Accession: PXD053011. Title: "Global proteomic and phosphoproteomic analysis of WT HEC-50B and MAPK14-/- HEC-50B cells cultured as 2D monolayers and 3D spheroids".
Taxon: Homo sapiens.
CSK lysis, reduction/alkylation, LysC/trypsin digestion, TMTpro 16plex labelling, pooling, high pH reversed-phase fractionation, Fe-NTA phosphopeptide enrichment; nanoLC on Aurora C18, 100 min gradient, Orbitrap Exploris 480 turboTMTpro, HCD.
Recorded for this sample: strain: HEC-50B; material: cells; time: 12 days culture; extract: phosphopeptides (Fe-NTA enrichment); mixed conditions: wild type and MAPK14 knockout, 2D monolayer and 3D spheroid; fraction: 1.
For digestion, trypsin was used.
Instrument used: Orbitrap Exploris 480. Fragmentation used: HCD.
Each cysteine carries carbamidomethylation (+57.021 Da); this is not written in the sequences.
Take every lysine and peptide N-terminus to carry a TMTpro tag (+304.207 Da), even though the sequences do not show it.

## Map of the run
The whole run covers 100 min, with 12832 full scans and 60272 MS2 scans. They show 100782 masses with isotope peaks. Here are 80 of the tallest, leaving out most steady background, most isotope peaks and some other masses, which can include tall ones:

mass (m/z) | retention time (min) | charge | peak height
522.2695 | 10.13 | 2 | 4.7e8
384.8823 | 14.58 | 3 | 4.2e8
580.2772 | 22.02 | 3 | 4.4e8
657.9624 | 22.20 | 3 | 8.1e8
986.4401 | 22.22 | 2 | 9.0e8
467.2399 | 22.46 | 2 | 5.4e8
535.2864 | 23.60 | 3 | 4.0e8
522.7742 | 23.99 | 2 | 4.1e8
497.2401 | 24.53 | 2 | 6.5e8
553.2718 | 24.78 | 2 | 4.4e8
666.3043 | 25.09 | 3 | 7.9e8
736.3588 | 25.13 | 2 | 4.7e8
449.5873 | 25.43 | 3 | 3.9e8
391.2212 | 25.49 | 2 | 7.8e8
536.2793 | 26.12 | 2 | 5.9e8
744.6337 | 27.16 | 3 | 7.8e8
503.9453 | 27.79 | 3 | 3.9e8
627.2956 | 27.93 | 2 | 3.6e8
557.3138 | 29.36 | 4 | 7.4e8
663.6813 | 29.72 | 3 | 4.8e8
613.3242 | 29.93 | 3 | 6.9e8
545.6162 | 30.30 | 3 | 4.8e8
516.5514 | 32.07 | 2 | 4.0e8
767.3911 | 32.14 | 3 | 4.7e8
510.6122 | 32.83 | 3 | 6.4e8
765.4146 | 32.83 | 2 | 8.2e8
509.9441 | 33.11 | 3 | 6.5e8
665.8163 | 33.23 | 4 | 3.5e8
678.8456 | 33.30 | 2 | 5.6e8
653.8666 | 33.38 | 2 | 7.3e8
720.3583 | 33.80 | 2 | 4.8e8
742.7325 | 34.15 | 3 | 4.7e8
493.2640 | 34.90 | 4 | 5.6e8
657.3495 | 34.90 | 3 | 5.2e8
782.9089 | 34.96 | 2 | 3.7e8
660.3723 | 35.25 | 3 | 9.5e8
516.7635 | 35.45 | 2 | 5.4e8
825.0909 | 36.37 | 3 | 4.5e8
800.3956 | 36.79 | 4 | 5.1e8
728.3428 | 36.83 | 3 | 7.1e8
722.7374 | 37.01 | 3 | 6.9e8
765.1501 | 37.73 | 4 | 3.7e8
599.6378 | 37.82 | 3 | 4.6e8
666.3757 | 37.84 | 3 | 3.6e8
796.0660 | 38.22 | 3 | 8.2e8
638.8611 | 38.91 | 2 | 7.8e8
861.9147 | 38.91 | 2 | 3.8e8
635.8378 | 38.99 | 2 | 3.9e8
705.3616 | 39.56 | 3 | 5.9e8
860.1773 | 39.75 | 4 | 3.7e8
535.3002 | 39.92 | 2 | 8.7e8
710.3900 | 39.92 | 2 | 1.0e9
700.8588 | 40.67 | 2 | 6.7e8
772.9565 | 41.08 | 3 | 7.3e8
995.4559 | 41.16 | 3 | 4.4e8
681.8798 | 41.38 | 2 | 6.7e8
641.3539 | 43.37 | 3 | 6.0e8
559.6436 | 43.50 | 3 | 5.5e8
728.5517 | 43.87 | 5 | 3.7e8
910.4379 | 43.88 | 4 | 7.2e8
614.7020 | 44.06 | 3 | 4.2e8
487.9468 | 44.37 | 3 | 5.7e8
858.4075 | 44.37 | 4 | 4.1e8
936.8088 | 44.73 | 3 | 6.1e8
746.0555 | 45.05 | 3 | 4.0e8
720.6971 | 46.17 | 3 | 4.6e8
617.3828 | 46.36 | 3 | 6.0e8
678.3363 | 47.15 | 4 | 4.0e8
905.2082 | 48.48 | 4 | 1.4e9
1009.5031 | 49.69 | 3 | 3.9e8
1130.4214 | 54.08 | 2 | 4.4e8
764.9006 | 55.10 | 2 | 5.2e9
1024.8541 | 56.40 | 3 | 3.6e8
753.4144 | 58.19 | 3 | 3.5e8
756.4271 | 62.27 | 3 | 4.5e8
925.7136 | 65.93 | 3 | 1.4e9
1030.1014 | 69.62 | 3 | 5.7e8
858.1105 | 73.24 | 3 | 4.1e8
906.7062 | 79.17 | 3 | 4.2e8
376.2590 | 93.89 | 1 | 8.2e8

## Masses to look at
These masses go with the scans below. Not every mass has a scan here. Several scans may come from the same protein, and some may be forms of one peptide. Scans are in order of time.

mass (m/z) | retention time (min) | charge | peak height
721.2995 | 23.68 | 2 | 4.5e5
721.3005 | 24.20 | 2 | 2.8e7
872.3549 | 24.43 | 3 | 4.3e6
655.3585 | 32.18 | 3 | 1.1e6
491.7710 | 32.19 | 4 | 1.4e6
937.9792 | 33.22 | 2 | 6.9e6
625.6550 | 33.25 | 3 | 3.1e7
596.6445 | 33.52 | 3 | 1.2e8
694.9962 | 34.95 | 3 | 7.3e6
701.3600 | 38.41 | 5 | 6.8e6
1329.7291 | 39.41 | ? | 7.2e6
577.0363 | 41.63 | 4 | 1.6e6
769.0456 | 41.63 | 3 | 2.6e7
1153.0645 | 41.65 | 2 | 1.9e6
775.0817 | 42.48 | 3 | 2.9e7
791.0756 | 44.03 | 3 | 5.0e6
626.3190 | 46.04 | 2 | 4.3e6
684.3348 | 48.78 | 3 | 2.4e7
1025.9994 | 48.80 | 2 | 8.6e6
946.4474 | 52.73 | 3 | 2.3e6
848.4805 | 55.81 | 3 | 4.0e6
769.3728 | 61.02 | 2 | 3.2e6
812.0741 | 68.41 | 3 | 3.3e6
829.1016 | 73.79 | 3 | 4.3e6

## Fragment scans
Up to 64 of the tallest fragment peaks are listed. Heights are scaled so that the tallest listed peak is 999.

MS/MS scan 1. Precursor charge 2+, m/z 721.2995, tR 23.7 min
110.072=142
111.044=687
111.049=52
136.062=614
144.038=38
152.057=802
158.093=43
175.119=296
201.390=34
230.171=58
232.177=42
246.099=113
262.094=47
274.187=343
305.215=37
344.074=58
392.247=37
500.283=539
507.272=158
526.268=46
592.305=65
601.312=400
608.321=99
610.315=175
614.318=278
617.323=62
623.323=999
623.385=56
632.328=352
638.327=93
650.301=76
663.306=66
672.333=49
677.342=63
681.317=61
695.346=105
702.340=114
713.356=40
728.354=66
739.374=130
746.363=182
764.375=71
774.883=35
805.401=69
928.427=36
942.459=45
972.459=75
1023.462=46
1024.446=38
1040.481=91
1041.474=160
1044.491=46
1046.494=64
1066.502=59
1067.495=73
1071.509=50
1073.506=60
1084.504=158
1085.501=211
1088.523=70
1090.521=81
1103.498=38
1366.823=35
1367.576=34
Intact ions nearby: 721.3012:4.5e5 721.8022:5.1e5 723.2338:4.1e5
Assignment: SDTS(+79.97)S(+79.97)PEVR (fairly confident)
Identified fragments: 158.093 is y1-NH3; 175.119 is y1; 274.187 is y2; 305.215 is tag ion; 392.247 is b1; 500.283 is y4; 507.272 is b2; 608.321 is b3; 677.342 is b4-H3PO4

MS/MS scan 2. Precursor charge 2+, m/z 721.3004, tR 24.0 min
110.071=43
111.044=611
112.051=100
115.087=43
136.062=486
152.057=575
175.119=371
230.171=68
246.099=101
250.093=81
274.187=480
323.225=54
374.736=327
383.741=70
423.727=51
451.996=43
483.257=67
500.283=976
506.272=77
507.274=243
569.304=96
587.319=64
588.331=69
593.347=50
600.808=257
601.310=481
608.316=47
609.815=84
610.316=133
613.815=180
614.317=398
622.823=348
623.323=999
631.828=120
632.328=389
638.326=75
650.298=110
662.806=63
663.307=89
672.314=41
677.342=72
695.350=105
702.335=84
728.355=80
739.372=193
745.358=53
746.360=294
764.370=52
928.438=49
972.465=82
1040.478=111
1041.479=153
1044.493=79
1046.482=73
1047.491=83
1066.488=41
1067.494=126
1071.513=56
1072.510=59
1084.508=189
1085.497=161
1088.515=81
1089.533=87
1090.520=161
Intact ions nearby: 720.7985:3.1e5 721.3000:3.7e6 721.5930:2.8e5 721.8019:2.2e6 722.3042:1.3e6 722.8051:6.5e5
The same precursor as scan 1 and at about the same time. The peaks in common include scan 1's b2, b3, y1, y2 and y4.
Assignment: SDTS(+79.97)S(+79.97)PEVR (fairly confident); alternatively SDT(+79.97)SS(+79.97)PEVR (doubtful)
Identified fragments (top candidate): 175.119 is y1; 274.187 is y2; 483.257 is y4-NH3; 500.283 is y4; 507.274 is b2; 569.304 is y5-H3PO4; 608.316 is b3; 672.314 is prec-H3PO4^2+; 677.342 is b4-H3PO4

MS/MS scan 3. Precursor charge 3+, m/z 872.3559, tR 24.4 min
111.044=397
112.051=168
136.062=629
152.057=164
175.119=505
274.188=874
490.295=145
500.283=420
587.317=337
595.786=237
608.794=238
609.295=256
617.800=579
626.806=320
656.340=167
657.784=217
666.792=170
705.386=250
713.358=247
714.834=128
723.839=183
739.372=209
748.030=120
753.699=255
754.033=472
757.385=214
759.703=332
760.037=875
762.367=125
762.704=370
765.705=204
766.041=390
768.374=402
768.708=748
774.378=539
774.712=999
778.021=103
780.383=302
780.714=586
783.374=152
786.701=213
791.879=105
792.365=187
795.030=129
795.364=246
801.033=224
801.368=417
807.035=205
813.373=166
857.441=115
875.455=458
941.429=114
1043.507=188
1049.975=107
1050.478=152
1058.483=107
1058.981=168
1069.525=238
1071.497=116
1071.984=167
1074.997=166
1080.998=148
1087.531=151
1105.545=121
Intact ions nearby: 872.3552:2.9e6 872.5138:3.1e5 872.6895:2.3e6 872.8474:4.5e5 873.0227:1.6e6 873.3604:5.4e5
Assignment: GQSQTS(+79.97)PDHRS(+79.97)DTS(+79.97)SPEVR (doubtful); alternatively GQSQT(+79.97)SPDHRS(+79.97)DTS(+79.97)SPEVR (doubtful); alternatively GQSQTS(+79.97)PDHRS(+79.97)DTSS(+79.97)PEVR (doubtful); alternatively GQSQT(+79.97)SPDHRS(+79.97)DTSS(+79.97)PEVR (doubtful)
Identified fragments (top candidate): 175.119 is y1; 274.188 is y2; 490.295 is b2; 500.283 is y4; 587.317 is y5; 656.340 is y6-H3PO4; 666.792 is y11-H3PO4^2+; 705.386 is b4; 757.385 is y7-H3PO4; 875.455 is b6-H3PO4; 1087.531 is b8-H3PO4

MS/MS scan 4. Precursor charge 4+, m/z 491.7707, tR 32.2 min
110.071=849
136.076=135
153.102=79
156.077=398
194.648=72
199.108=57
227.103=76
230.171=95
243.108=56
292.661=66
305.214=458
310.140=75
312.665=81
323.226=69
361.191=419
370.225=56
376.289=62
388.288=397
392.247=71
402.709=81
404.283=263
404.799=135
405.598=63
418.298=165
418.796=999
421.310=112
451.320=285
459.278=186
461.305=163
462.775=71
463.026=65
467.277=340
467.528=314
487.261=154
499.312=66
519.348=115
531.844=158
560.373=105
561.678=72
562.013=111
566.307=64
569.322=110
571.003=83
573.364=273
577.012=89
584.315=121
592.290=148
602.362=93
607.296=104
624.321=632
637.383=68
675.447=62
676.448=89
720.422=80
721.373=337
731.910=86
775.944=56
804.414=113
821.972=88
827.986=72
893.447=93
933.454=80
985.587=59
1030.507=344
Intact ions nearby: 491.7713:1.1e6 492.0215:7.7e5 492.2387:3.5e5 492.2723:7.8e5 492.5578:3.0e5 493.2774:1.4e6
Assignment: VKPET(+79.97)PPRQSH (confident)
Identified fragments: 110.071 is H immonium; 156.077 is y1; 199.108 is internal-PE-CO; 227.103 is internal-PE; 243.108 is y2; 305.214 is tag ion; 312.665 is y5^2+; 361.191 is y6^2+; 376.289 is a1; 402.709 is y7-H3PO4^2+; 404.283 is b1; 418.796 is b2^2+; 467.277 is prec-H3PO4^4+; 467.528 is prec-H3PO4^4+ isotope; 531.844 is b4^2+; 566.307 is internal-PPRQS; 573.364 is b5-H3PO4^2+; 607.296 is y5-NH3; 624.321 is y5; 721.373 is y6; 731.910 is y10-H3PO4^2+; 804.414 is y7-H3PO4; 933.454 is y8-H3PO4; 1030.507 is y9-H3PO4

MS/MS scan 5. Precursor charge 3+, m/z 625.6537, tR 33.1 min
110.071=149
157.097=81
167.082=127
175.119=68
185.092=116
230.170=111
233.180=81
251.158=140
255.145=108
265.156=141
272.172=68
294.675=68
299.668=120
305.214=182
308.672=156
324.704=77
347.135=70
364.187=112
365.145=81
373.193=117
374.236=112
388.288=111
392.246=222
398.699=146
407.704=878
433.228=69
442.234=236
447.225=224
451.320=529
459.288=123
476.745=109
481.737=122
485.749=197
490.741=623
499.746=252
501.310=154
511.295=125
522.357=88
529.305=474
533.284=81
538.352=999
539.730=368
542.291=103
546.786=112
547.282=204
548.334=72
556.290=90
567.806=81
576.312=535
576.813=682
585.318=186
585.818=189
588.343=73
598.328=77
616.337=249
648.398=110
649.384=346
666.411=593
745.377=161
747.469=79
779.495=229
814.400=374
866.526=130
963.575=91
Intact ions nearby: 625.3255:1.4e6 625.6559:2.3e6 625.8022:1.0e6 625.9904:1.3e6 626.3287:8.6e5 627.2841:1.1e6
Assignment: SHSES(+79.97)PSLQSK (confident)
Identified fragments: 110.071 is H immonium; 157.097 is internal-PS-CO; 167.082 is internal-PS-H2O; 185.092 is internal-PS; 265.156 is b2^2+; 299.668 is b3-H2O^2+; 305.214 is tag ion; 308.672 is b3^2+; 324.704 is y3-H2O^2+; 364.187 is b4-H2O^2+; 373.193 is b4^2+; 392.246 is b1; 407.704 is b5-H3PO4^2+; 451.320 is y1; 499.746 is b7-H3PO4^2+; 501.310 is a2; 511.295 is b2-H2O; 529.305 is b2; 538.352 is y2; 539.730 is b7-H2O^2+; 556.290 is b8-H3PO4^2+; 588.343 is a3; 598.328 is b3-H2O; 616.337 is b3; 648.398 is y3-H2O; 649.384 is y3-NH3; 666.411 is y3; 745.377 is b4; 779.495 is y4; 814.400 is b5-H3PO4; 866.526 is y5; 963.575 is y6

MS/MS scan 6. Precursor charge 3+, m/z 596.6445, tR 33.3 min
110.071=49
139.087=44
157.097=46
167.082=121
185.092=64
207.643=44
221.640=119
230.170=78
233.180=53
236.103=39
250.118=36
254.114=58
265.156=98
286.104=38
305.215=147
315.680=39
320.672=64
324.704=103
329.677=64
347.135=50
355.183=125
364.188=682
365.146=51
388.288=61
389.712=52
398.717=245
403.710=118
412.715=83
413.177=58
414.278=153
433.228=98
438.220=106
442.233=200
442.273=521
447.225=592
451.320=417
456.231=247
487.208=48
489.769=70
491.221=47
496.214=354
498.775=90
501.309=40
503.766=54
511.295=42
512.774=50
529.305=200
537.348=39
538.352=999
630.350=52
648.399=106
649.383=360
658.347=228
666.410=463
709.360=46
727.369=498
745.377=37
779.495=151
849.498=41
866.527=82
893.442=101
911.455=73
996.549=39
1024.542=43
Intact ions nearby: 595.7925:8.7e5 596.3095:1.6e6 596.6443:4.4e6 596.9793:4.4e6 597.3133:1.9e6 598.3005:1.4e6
Compared with scan 5, the neutral mass is about 87.03 Da lighter. Shared peaks include that scan's y1, y2, y3, y4 and y5. Moved by the same mass, divided by the ion's charge: that scan's b2 to 442.273 (b1 here), b2^2+ to 221.640 (b1^2+ here), b3 to 529.305 (b2 here), b3^2+ to 265.156 (b2^2+ here), b4 to 658.347 (b3 here).
Assignment: HSES(+79.97)PSLQSK (confident)
Identified fragments: 110.071 is H immonium; 157.097 is internal-PS-CO; 167.082 is internal-PS-H2O; 185.092 is internal-PS; 221.640 is b1^2+; 265.156 is b2^2+; 305.215 is tag ion; 320.672 is b3-H2O^2+; 324.704 is y3-H2O^2+; 329.677 is b3^2+; 364.188 is b4-H3PO4^2+; 412.715 is b5-H3PO4^2+; 413.177 is b4^2+; 414.278 is a1; 442.273 is b1; 451.320 is y1; 456.231 is b6-H3PO4^2+; 496.214 is b6-H2O^2+; 501.309 is a2; 511.295 is b2-H2O; 512.774 is b7-H3PO4^2+; 529.305 is b2; 538.352 is y2; 630.350 is a3; 648.399 is y3-H2O; 649.383 is y3-NH3; 658.347 is b3; 666.410 is y3; 727.369 is b4-H3PO4; 779.495 is y4; 849.498 is y5-NH3; 866.527 is y5; 911.455 is b6-H3PO4; 1024.542 is b7-H3PO4

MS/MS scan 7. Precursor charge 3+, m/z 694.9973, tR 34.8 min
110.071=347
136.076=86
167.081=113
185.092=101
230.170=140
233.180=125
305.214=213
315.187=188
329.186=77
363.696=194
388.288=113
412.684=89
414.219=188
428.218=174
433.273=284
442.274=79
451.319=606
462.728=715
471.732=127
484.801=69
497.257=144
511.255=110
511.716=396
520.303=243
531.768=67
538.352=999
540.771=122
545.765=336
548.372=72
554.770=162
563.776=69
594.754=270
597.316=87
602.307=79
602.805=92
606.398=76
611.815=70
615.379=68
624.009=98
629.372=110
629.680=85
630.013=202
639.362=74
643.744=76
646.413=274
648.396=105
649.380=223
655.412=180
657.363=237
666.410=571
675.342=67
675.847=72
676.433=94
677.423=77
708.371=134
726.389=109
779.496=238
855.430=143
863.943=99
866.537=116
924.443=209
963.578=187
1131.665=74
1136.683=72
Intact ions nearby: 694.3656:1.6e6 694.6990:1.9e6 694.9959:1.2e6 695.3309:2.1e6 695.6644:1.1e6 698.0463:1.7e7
Against scan 5, the neutral mass is about 208.03 Da heavier. Recurring here: scan 5's y1, y2, y3, y4 and y6. Shifted by that mass, divided by the ion's charge: scan 5's b3^2+ to 412.684 (b4^2+ here).
Assignment: QSHS(+79.97)ES(+79.97)PSLQSK (confident)
Identified fragments: 110.071 is H immonium; 167.081 is internal-PS-H2O; 185.092 is internal-PS; 305.214 is tag ion; 329.186 is b3^2+; 363.696 is b4-H3PO4^2+; 412.684 is b4^2+; 428.218 is b5-H3PO4^2+; 433.273 is b1; 451.319 is y1; 511.716 is b6-H3PO4^2+; 520.303 is b2; 538.352 is y2; 629.372 is a3; 643.744 is b8-H2O^2+; 648.396 is y3-H2O; 649.380 is y3-NH3; 657.363 is b3; 666.410 is y3; 726.389 is b4-H3PO4; 779.496 is y4; 855.430 is b5-H3PO4; 963.578 is y6

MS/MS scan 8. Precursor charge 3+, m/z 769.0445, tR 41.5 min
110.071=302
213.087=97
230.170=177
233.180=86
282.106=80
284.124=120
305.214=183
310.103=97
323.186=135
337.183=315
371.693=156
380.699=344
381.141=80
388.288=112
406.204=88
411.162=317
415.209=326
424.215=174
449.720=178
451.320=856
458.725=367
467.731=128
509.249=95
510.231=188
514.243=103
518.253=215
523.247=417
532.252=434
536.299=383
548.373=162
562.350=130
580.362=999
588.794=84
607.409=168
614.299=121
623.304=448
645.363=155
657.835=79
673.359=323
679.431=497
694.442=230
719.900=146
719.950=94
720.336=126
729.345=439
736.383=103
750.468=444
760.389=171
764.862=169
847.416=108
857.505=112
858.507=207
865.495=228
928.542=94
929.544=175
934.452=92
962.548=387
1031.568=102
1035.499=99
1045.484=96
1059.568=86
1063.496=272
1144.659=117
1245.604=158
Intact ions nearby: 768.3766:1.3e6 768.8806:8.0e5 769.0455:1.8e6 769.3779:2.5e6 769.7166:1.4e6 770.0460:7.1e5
Assignment: SSGHSSSELS(+79.97)PDAVEK (confident)
Identified fragments: 110.071 is H immonium; 213.087 is internal-PD; 284.124 is internal-PDA; 305.214 is tag ion; 337.183 is b4^2+; 371.693 is b5-H2O^2+; 380.699 is b5^2+; 415.209 is b6-H2O^2+; 424.215 is b6^2+; 451.320 is y1; 458.725 is b7-H2O^2+; 467.731 is b7^2+; 523.247 is b8-H2O^2+; 532.252 is b8^2+; 536.299 is b3; 562.350 is y2-H2O; 580.362 is y2; 588.794 is b9^2+; 623.304 is b10-H3PO4^2+; 645.363 is a4; 673.359 is b4; 679.431 is y3; 729.345 is b12-H3PO4^2+; 736.383 is prec-H3PO4^3+; 750.468 is y4; 760.389 is b5; 764.862 is b13-H3PO4^2+; 847.416 is b6; 865.495 is y5; 934.452 is b7; 962.548 is y6; 1031.568 is y7-H3PO4; 1035.499 is a8; 1045.484 is b8-H2O; 1063.496 is b8; 1144.659 is y8-H3PO4; 1245.604 is b10-H3PO4

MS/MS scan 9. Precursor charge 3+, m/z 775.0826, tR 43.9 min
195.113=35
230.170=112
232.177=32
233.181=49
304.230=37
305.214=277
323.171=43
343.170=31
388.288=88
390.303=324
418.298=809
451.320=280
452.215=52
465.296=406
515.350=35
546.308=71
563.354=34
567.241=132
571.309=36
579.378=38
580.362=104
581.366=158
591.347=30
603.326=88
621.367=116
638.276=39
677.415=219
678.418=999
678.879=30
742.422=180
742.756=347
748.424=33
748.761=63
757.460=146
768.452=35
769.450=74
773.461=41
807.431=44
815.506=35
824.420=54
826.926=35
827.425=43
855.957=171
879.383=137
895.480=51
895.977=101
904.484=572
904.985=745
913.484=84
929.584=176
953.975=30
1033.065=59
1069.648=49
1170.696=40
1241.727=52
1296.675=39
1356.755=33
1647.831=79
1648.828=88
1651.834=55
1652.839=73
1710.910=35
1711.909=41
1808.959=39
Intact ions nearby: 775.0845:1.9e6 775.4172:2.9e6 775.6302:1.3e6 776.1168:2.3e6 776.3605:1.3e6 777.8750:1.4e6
Assignment: LPPQEDATAS(+79.97)PPRQK (fairly confident)
Identified fragments: 195.113 is internal-PP; 305.214 is tag ion; 323.171 is internal-PPQ; 390.303 is a1; 418.298 is b1; 451.320 is y1; 452.215 is internal-PPQE; 465.296 is y5^2+; 515.350 is b2; 567.241 is internal-PPQED; 579.378 is y2; 621.367 is y9-H3PO4^2+; 638.276 is internal-PPQEDA; 678.879 is y10-H3PO4^2+; 742.422 is prec-H3PO4^3+; 742.756 is prec-H3PO4^3+ isotope; 807.431 is y12-H3PO4^2+; 815.506 is y4-NH3; 855.957 is y13-H3PO4^2+; 904.484 is y14-H3PO4^2+; 904.985 is y14-H3PO4^2+ isotope; 929.584 is y5; 1069.648 is y7-H3PO4; 1170.696 is y8-H3PO4; 1241.727 is y9-H3PO4; 1296.675 is b10-H3PO4; 1356.755 is y10-H3PO4; 1710.910 is y13-H3PO4; 1711.909 is y13-H3PO4 isotope

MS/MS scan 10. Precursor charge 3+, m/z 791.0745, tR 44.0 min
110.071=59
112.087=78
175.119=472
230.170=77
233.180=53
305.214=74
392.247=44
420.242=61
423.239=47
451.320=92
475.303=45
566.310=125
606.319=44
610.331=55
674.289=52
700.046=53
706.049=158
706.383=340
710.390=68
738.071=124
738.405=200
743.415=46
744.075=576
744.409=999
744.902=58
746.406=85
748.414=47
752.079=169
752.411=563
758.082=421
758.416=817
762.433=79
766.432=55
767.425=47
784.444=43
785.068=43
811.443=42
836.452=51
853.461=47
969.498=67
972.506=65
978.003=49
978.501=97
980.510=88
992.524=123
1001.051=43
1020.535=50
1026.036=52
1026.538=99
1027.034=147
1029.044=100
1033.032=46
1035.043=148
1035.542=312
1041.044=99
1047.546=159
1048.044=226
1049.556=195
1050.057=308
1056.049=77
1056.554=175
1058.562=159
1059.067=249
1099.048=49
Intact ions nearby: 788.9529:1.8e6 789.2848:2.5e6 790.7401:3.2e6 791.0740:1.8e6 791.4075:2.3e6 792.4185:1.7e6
Assignment: SSSPVTELASRS(+79.97)PIRQDR isolated at M+1 (fairly confident)
Identified fragments: 112.087 is R-NH3 immonium; 175.119 is y1; 305.214 is tag ion; 392.247 is b1; 566.310 is b3; 610.331 is internal-PIRQD; 710.390 is b11^2+; 744.902 is b12-H3PO4^2+; 758.082 is prec-H3PO4^3+; 758.416 is prec-H3PO4^3+ isotope; 762.433 is b5; 766.432 is y6-H2O; 784.444 is y6; 785.068 is prec-NH3^3+; 853.461 is y7-H3PO4; 992.524 is b7; 1041.044 is b16^2+; 1049.556 is b17-H3PO4^2+; 1050.057 is b17-H3PO4^2+ isotope

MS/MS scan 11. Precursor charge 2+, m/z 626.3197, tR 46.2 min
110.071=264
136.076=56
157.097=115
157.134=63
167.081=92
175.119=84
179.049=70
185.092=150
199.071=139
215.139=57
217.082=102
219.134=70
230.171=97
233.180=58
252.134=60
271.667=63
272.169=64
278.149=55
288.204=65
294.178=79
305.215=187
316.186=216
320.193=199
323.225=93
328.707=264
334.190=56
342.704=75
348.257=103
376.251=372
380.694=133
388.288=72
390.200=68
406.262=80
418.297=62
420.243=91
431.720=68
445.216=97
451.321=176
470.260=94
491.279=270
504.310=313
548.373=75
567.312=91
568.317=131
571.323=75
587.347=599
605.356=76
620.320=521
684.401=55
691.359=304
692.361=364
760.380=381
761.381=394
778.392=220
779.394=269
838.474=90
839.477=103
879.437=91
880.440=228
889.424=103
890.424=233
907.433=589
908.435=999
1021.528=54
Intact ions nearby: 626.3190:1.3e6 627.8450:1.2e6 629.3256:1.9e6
Assignment: AQT(+79.97)PPGPSL (confident)
Identified fragments: 219.134 is y2; 305.215 is tag ion; 316.186 is y3; 348.257 is a1; 376.251 is b1; 470.260 is y5; 504.310 is b2; 567.312 is y6; 587.347 is b3-H3PO4; 684.401 is b4-H3PO4; 838.474 is b6-H3PO4; 879.437 is b5

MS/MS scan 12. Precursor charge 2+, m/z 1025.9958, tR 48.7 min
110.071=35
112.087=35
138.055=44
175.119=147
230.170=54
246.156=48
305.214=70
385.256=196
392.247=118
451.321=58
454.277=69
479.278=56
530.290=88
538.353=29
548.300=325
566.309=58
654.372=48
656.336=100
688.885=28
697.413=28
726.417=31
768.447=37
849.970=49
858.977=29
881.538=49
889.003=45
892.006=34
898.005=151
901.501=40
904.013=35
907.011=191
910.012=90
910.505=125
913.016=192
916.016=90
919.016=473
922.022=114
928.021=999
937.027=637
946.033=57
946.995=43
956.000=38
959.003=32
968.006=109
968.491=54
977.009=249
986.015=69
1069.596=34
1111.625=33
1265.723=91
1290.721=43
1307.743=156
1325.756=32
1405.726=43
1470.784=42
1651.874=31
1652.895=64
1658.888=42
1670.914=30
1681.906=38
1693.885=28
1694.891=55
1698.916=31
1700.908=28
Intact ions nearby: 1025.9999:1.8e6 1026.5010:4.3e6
Assignment: SSS(+79.97)PVTELASRS(+79.97)PIR (fairly confident)
Identified fragments: 112.087 is R-NH3 immonium; 175.119 is y1; 305.214 is tag ion; 385.256 is y3; 392.247 is b1; 454.277 is y4-H3PO4; 479.278 is b2; 548.300 is b3-H3PO4; 654.372 is y12-H3PO4^2+; 697.413 is y6-H3PO4; 768.447 is y7-H3PO4; 881.538 is y8-H3PO4; 977.009 is prec-H3PO4^2+; 1111.625 is y10-H3PO4; 1307.743 is y12-H3PO4; 1405.726 is y12

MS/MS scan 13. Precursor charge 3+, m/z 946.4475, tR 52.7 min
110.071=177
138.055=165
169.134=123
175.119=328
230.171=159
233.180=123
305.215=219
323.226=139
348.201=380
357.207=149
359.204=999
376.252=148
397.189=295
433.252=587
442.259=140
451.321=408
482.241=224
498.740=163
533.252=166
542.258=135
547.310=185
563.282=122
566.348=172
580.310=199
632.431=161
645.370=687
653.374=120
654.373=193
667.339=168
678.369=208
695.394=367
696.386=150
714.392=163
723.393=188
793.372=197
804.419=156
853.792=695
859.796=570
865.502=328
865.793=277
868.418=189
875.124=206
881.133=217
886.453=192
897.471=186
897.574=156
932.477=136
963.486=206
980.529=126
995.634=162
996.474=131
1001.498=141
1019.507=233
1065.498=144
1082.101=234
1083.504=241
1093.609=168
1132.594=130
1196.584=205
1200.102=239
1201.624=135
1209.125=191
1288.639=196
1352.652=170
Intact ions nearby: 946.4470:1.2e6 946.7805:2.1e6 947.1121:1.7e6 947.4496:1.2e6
Assignment: AGM(+15.99)SSNQSISS(+79.97)PVLDAVPRT(+79.97)PSR (fairly confident); alternatively AGM(+15.99)SSNQSIS(+79.97)SPVLDAVPRT(+79.97)PSR (doubtful)
Identified fragments (top candidate): 175.119 is y1; 305.215 is tag ion; 348.201 is y6-H3PO4^2+; 359.204 is y3; 376.252 is b1; 397.189 is y6^2+; 433.252 is y8-H3PO4^2+; 482.241 is y8^2+; 547.310 is y10-H3PO4^2+; 580.310 is b3; 645.370 is y12-H3PO4^2+; 667.339 is b4; 695.394 is y6-H3PO4; 793.372 is y6; 804.419 is b6-CH4SO; 865.502 is y8-H3PO4; 868.418 is b6; 932.477 is b7-CH4SO; 963.486 is y8; 980.529 is y9-H3PO4; 996.474 is b7; 1019.507 is b8-CH4SO; 1065.498 is b8-H2O; 1083.504 is b8; 1093.609 is y10-H3PO4; 1132.594 is b9-CH4SO; 1196.584 is b9; 1352.652 is b11-H3PO4

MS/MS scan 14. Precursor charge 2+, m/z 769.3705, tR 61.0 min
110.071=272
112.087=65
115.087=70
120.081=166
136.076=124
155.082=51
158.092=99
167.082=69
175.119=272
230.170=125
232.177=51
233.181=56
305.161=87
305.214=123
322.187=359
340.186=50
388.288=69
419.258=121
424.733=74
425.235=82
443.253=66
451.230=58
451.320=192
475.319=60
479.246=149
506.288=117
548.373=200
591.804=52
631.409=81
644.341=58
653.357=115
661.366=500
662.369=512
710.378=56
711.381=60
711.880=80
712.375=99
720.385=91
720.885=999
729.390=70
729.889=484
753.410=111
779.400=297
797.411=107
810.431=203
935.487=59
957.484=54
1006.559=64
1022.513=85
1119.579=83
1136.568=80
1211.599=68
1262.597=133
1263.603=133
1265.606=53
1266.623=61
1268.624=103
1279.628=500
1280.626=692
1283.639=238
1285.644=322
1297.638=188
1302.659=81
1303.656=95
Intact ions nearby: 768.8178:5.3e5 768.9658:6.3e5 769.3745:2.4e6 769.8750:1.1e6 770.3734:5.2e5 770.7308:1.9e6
Assignment: NSFGS(+79.97)PLEFR (confident)
Identified fragments: 112.087 is R-NH3 immonium; 120.081 is F immonium; 158.092 is y1-NH3; 175.119 is y1; 305.161 is y2-NH3; 305.214 is tag ion; 322.187 is y2; 340.186 is internal-PLE; 419.258 is b1; 451.230 is y3; 506.288 is b2; 644.341 is y5-NH3; 653.357 is b3; 661.366 is y5; 710.378 is b4; 720.385 is prec-H3PO4^2+; 779.400 is b5-H3PO4

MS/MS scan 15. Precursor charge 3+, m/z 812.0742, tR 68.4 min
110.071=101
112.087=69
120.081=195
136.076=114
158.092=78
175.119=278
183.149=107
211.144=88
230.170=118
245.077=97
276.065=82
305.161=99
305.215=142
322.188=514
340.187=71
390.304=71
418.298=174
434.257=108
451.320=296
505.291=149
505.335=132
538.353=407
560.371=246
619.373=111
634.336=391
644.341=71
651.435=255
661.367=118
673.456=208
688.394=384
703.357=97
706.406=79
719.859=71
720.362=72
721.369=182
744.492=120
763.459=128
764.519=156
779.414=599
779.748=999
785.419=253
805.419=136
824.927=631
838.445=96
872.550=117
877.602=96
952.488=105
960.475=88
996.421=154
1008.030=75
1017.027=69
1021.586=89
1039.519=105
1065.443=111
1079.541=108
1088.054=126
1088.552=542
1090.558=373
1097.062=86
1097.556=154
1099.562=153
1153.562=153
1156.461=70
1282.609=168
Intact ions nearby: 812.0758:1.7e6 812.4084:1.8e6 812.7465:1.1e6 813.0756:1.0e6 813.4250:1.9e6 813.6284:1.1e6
Relative to scan 14, the neutral mass is about 896.47 Da heavier. Shared peaks include scan 14's y1, y2 and y5.
Assignment: LSNS(+79.97)PLRENSFGSPLEFR (confident)
Identified fragments: 112.087 is R-NH3 immonium; 120.081 is F immonium; 158.092 is y1-NH3; 175.119 is y1; 305.161 is y2-NH3; 305.215 is tag ion; 322.188 is y2; 340.187 is internal-PLE; 390.304 is a1; 418.298 is b1; 505.335 is b2; 619.373 is b3; 644.341 is y5-NH3; 661.367 is y5; 688.394 is b4-H3PO4; 719.859 is y12^2+; 720.362 is y12^2+ isotope; 779.414 is prec-H3PO4^3+; 779.748 is prec-H3PO4^3+ isotope; 805.419 is y7; 824.927 is y14^2+; 838.445 is b13-H3PO4^2+; 952.488 is y8; 1008.030 is b16-H3PO4^2+; 1039.519 is y9; 1153.562 is y10; 1282.609 is y11

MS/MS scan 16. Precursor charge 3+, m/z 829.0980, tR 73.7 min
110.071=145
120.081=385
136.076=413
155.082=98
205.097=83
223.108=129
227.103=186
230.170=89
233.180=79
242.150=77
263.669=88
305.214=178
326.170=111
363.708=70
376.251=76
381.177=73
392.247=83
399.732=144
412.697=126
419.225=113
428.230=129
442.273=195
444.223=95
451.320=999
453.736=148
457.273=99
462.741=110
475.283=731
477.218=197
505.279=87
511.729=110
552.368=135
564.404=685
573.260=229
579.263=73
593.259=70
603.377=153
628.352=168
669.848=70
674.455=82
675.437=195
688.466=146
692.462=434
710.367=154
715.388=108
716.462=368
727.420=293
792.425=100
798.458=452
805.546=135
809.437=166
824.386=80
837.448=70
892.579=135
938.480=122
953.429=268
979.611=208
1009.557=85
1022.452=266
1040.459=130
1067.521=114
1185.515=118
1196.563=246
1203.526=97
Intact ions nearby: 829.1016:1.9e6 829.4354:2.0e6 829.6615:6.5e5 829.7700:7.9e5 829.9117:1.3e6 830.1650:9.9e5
Assignment: ST(+79.97)PPGESYFGVSSLQLK (fairly confident)
Identified fragments: 120.081 is F immonium; 136.076 is Y immonium; 155.082 is internal-PG; 205.097 is internal-FG; 242.150 is internal-LQ; 305.214 is tag ion; 381.177 is internal-PPGE; 392.247 is b1; 451.320 is y1; 475.283 is b2-H3PO4; 564.404 is y2; 573.260 is b2; 674.455 is y3-H2O; 675.437 is y3-NH3; 692.462 is y3; 805.546 is y4; 824.386 is b5; 892.579 is y5; 953.429 is b6; 979.611 is y6; 1022.452 is b7-H2O; 1040.459 is b7; 1185.515 is b8-H2O; 1203.526 is b8

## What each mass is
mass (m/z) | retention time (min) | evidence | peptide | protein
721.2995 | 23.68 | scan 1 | SDTS(+79.97)S(+79.97)PEVR | SRRM2
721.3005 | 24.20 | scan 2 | SDTS(+79.97)S(+79.97)PEVR (site uncertain) | SRRM2
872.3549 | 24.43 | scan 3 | GQSQTS(+79.97)PDHRS(+79.97)DTS(+79.97)SPEVR (only a guess) | SRRM2, if the peptide is right
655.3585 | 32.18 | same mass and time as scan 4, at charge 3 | VKPET(+79.97)PPRQSH | SRRM2
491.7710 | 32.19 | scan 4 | VKPET(+79.97)PPRQSH | SRRM2
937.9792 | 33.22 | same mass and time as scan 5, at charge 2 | SHSES(+79.97)PSLQSK | SRRM2
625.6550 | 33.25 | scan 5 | SHSES(+79.97)PSLQSK | SRRM2
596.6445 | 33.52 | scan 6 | HSES(+79.97)PSLQSK | SRRM2
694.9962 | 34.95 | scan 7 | QSHS(+79.97)ES(+79.97)PSLQSK | SRRM2
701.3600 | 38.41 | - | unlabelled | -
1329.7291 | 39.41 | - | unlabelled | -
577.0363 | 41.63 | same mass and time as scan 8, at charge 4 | SSGHSSSELS(+79.97)PDAVEK | SRRM2
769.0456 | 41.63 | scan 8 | SSGHSSSELS(+79.97)PDAVEK | SRRM2
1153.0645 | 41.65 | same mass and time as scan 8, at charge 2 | SSGHSSSELS(+79.97)PDAVEK | SRRM2
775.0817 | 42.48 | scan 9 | LPPQEDATAS(+79.97)PPRQK | SRRM2
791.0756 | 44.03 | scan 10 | SSSPVTELASRS(+79.97)PIRQDR isolated at M+1 | SRRM2
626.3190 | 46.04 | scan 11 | AQT(+79.97)PPGPSL | SRRM2
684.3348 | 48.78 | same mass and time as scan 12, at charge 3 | SSS(+79.97)PVTELASRS(+79.97)PIR | SRRM2
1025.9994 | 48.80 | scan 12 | SSS(+79.97)PVTELASRS(+79.97)PIR | SRRM2
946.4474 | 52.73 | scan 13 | AGM(+15.99)SSNQSISS(+79.97)PVLDAVPRT(+79.97)PSR (site uncertain) | SRRM2
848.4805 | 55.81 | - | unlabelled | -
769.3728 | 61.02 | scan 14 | NSFGS(+79.97)PLEFR | SRRM2
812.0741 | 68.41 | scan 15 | LSNS(+79.97)PLRENSFGSPLEFR | SRRM2
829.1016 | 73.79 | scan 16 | ST(+79.97)PPGESYFGVSSLQLK | SRRM2

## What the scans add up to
- Scans 1, 2, 4, 5, 6, 7, 8, 9, 10, 11, 12, 13, 14, 15 and 16: 14 peptides of Serine/arginine repetitive matrix protein 2 (SRRM2, Q9UQ35). These scans cover residues 979-989, 1001-1009, 1042-1058, 1069-1089, 1101-1118, 1170-1184, 1317-1334 and 1378-1416 of its 2752 residues. Scan 3 may belong here too.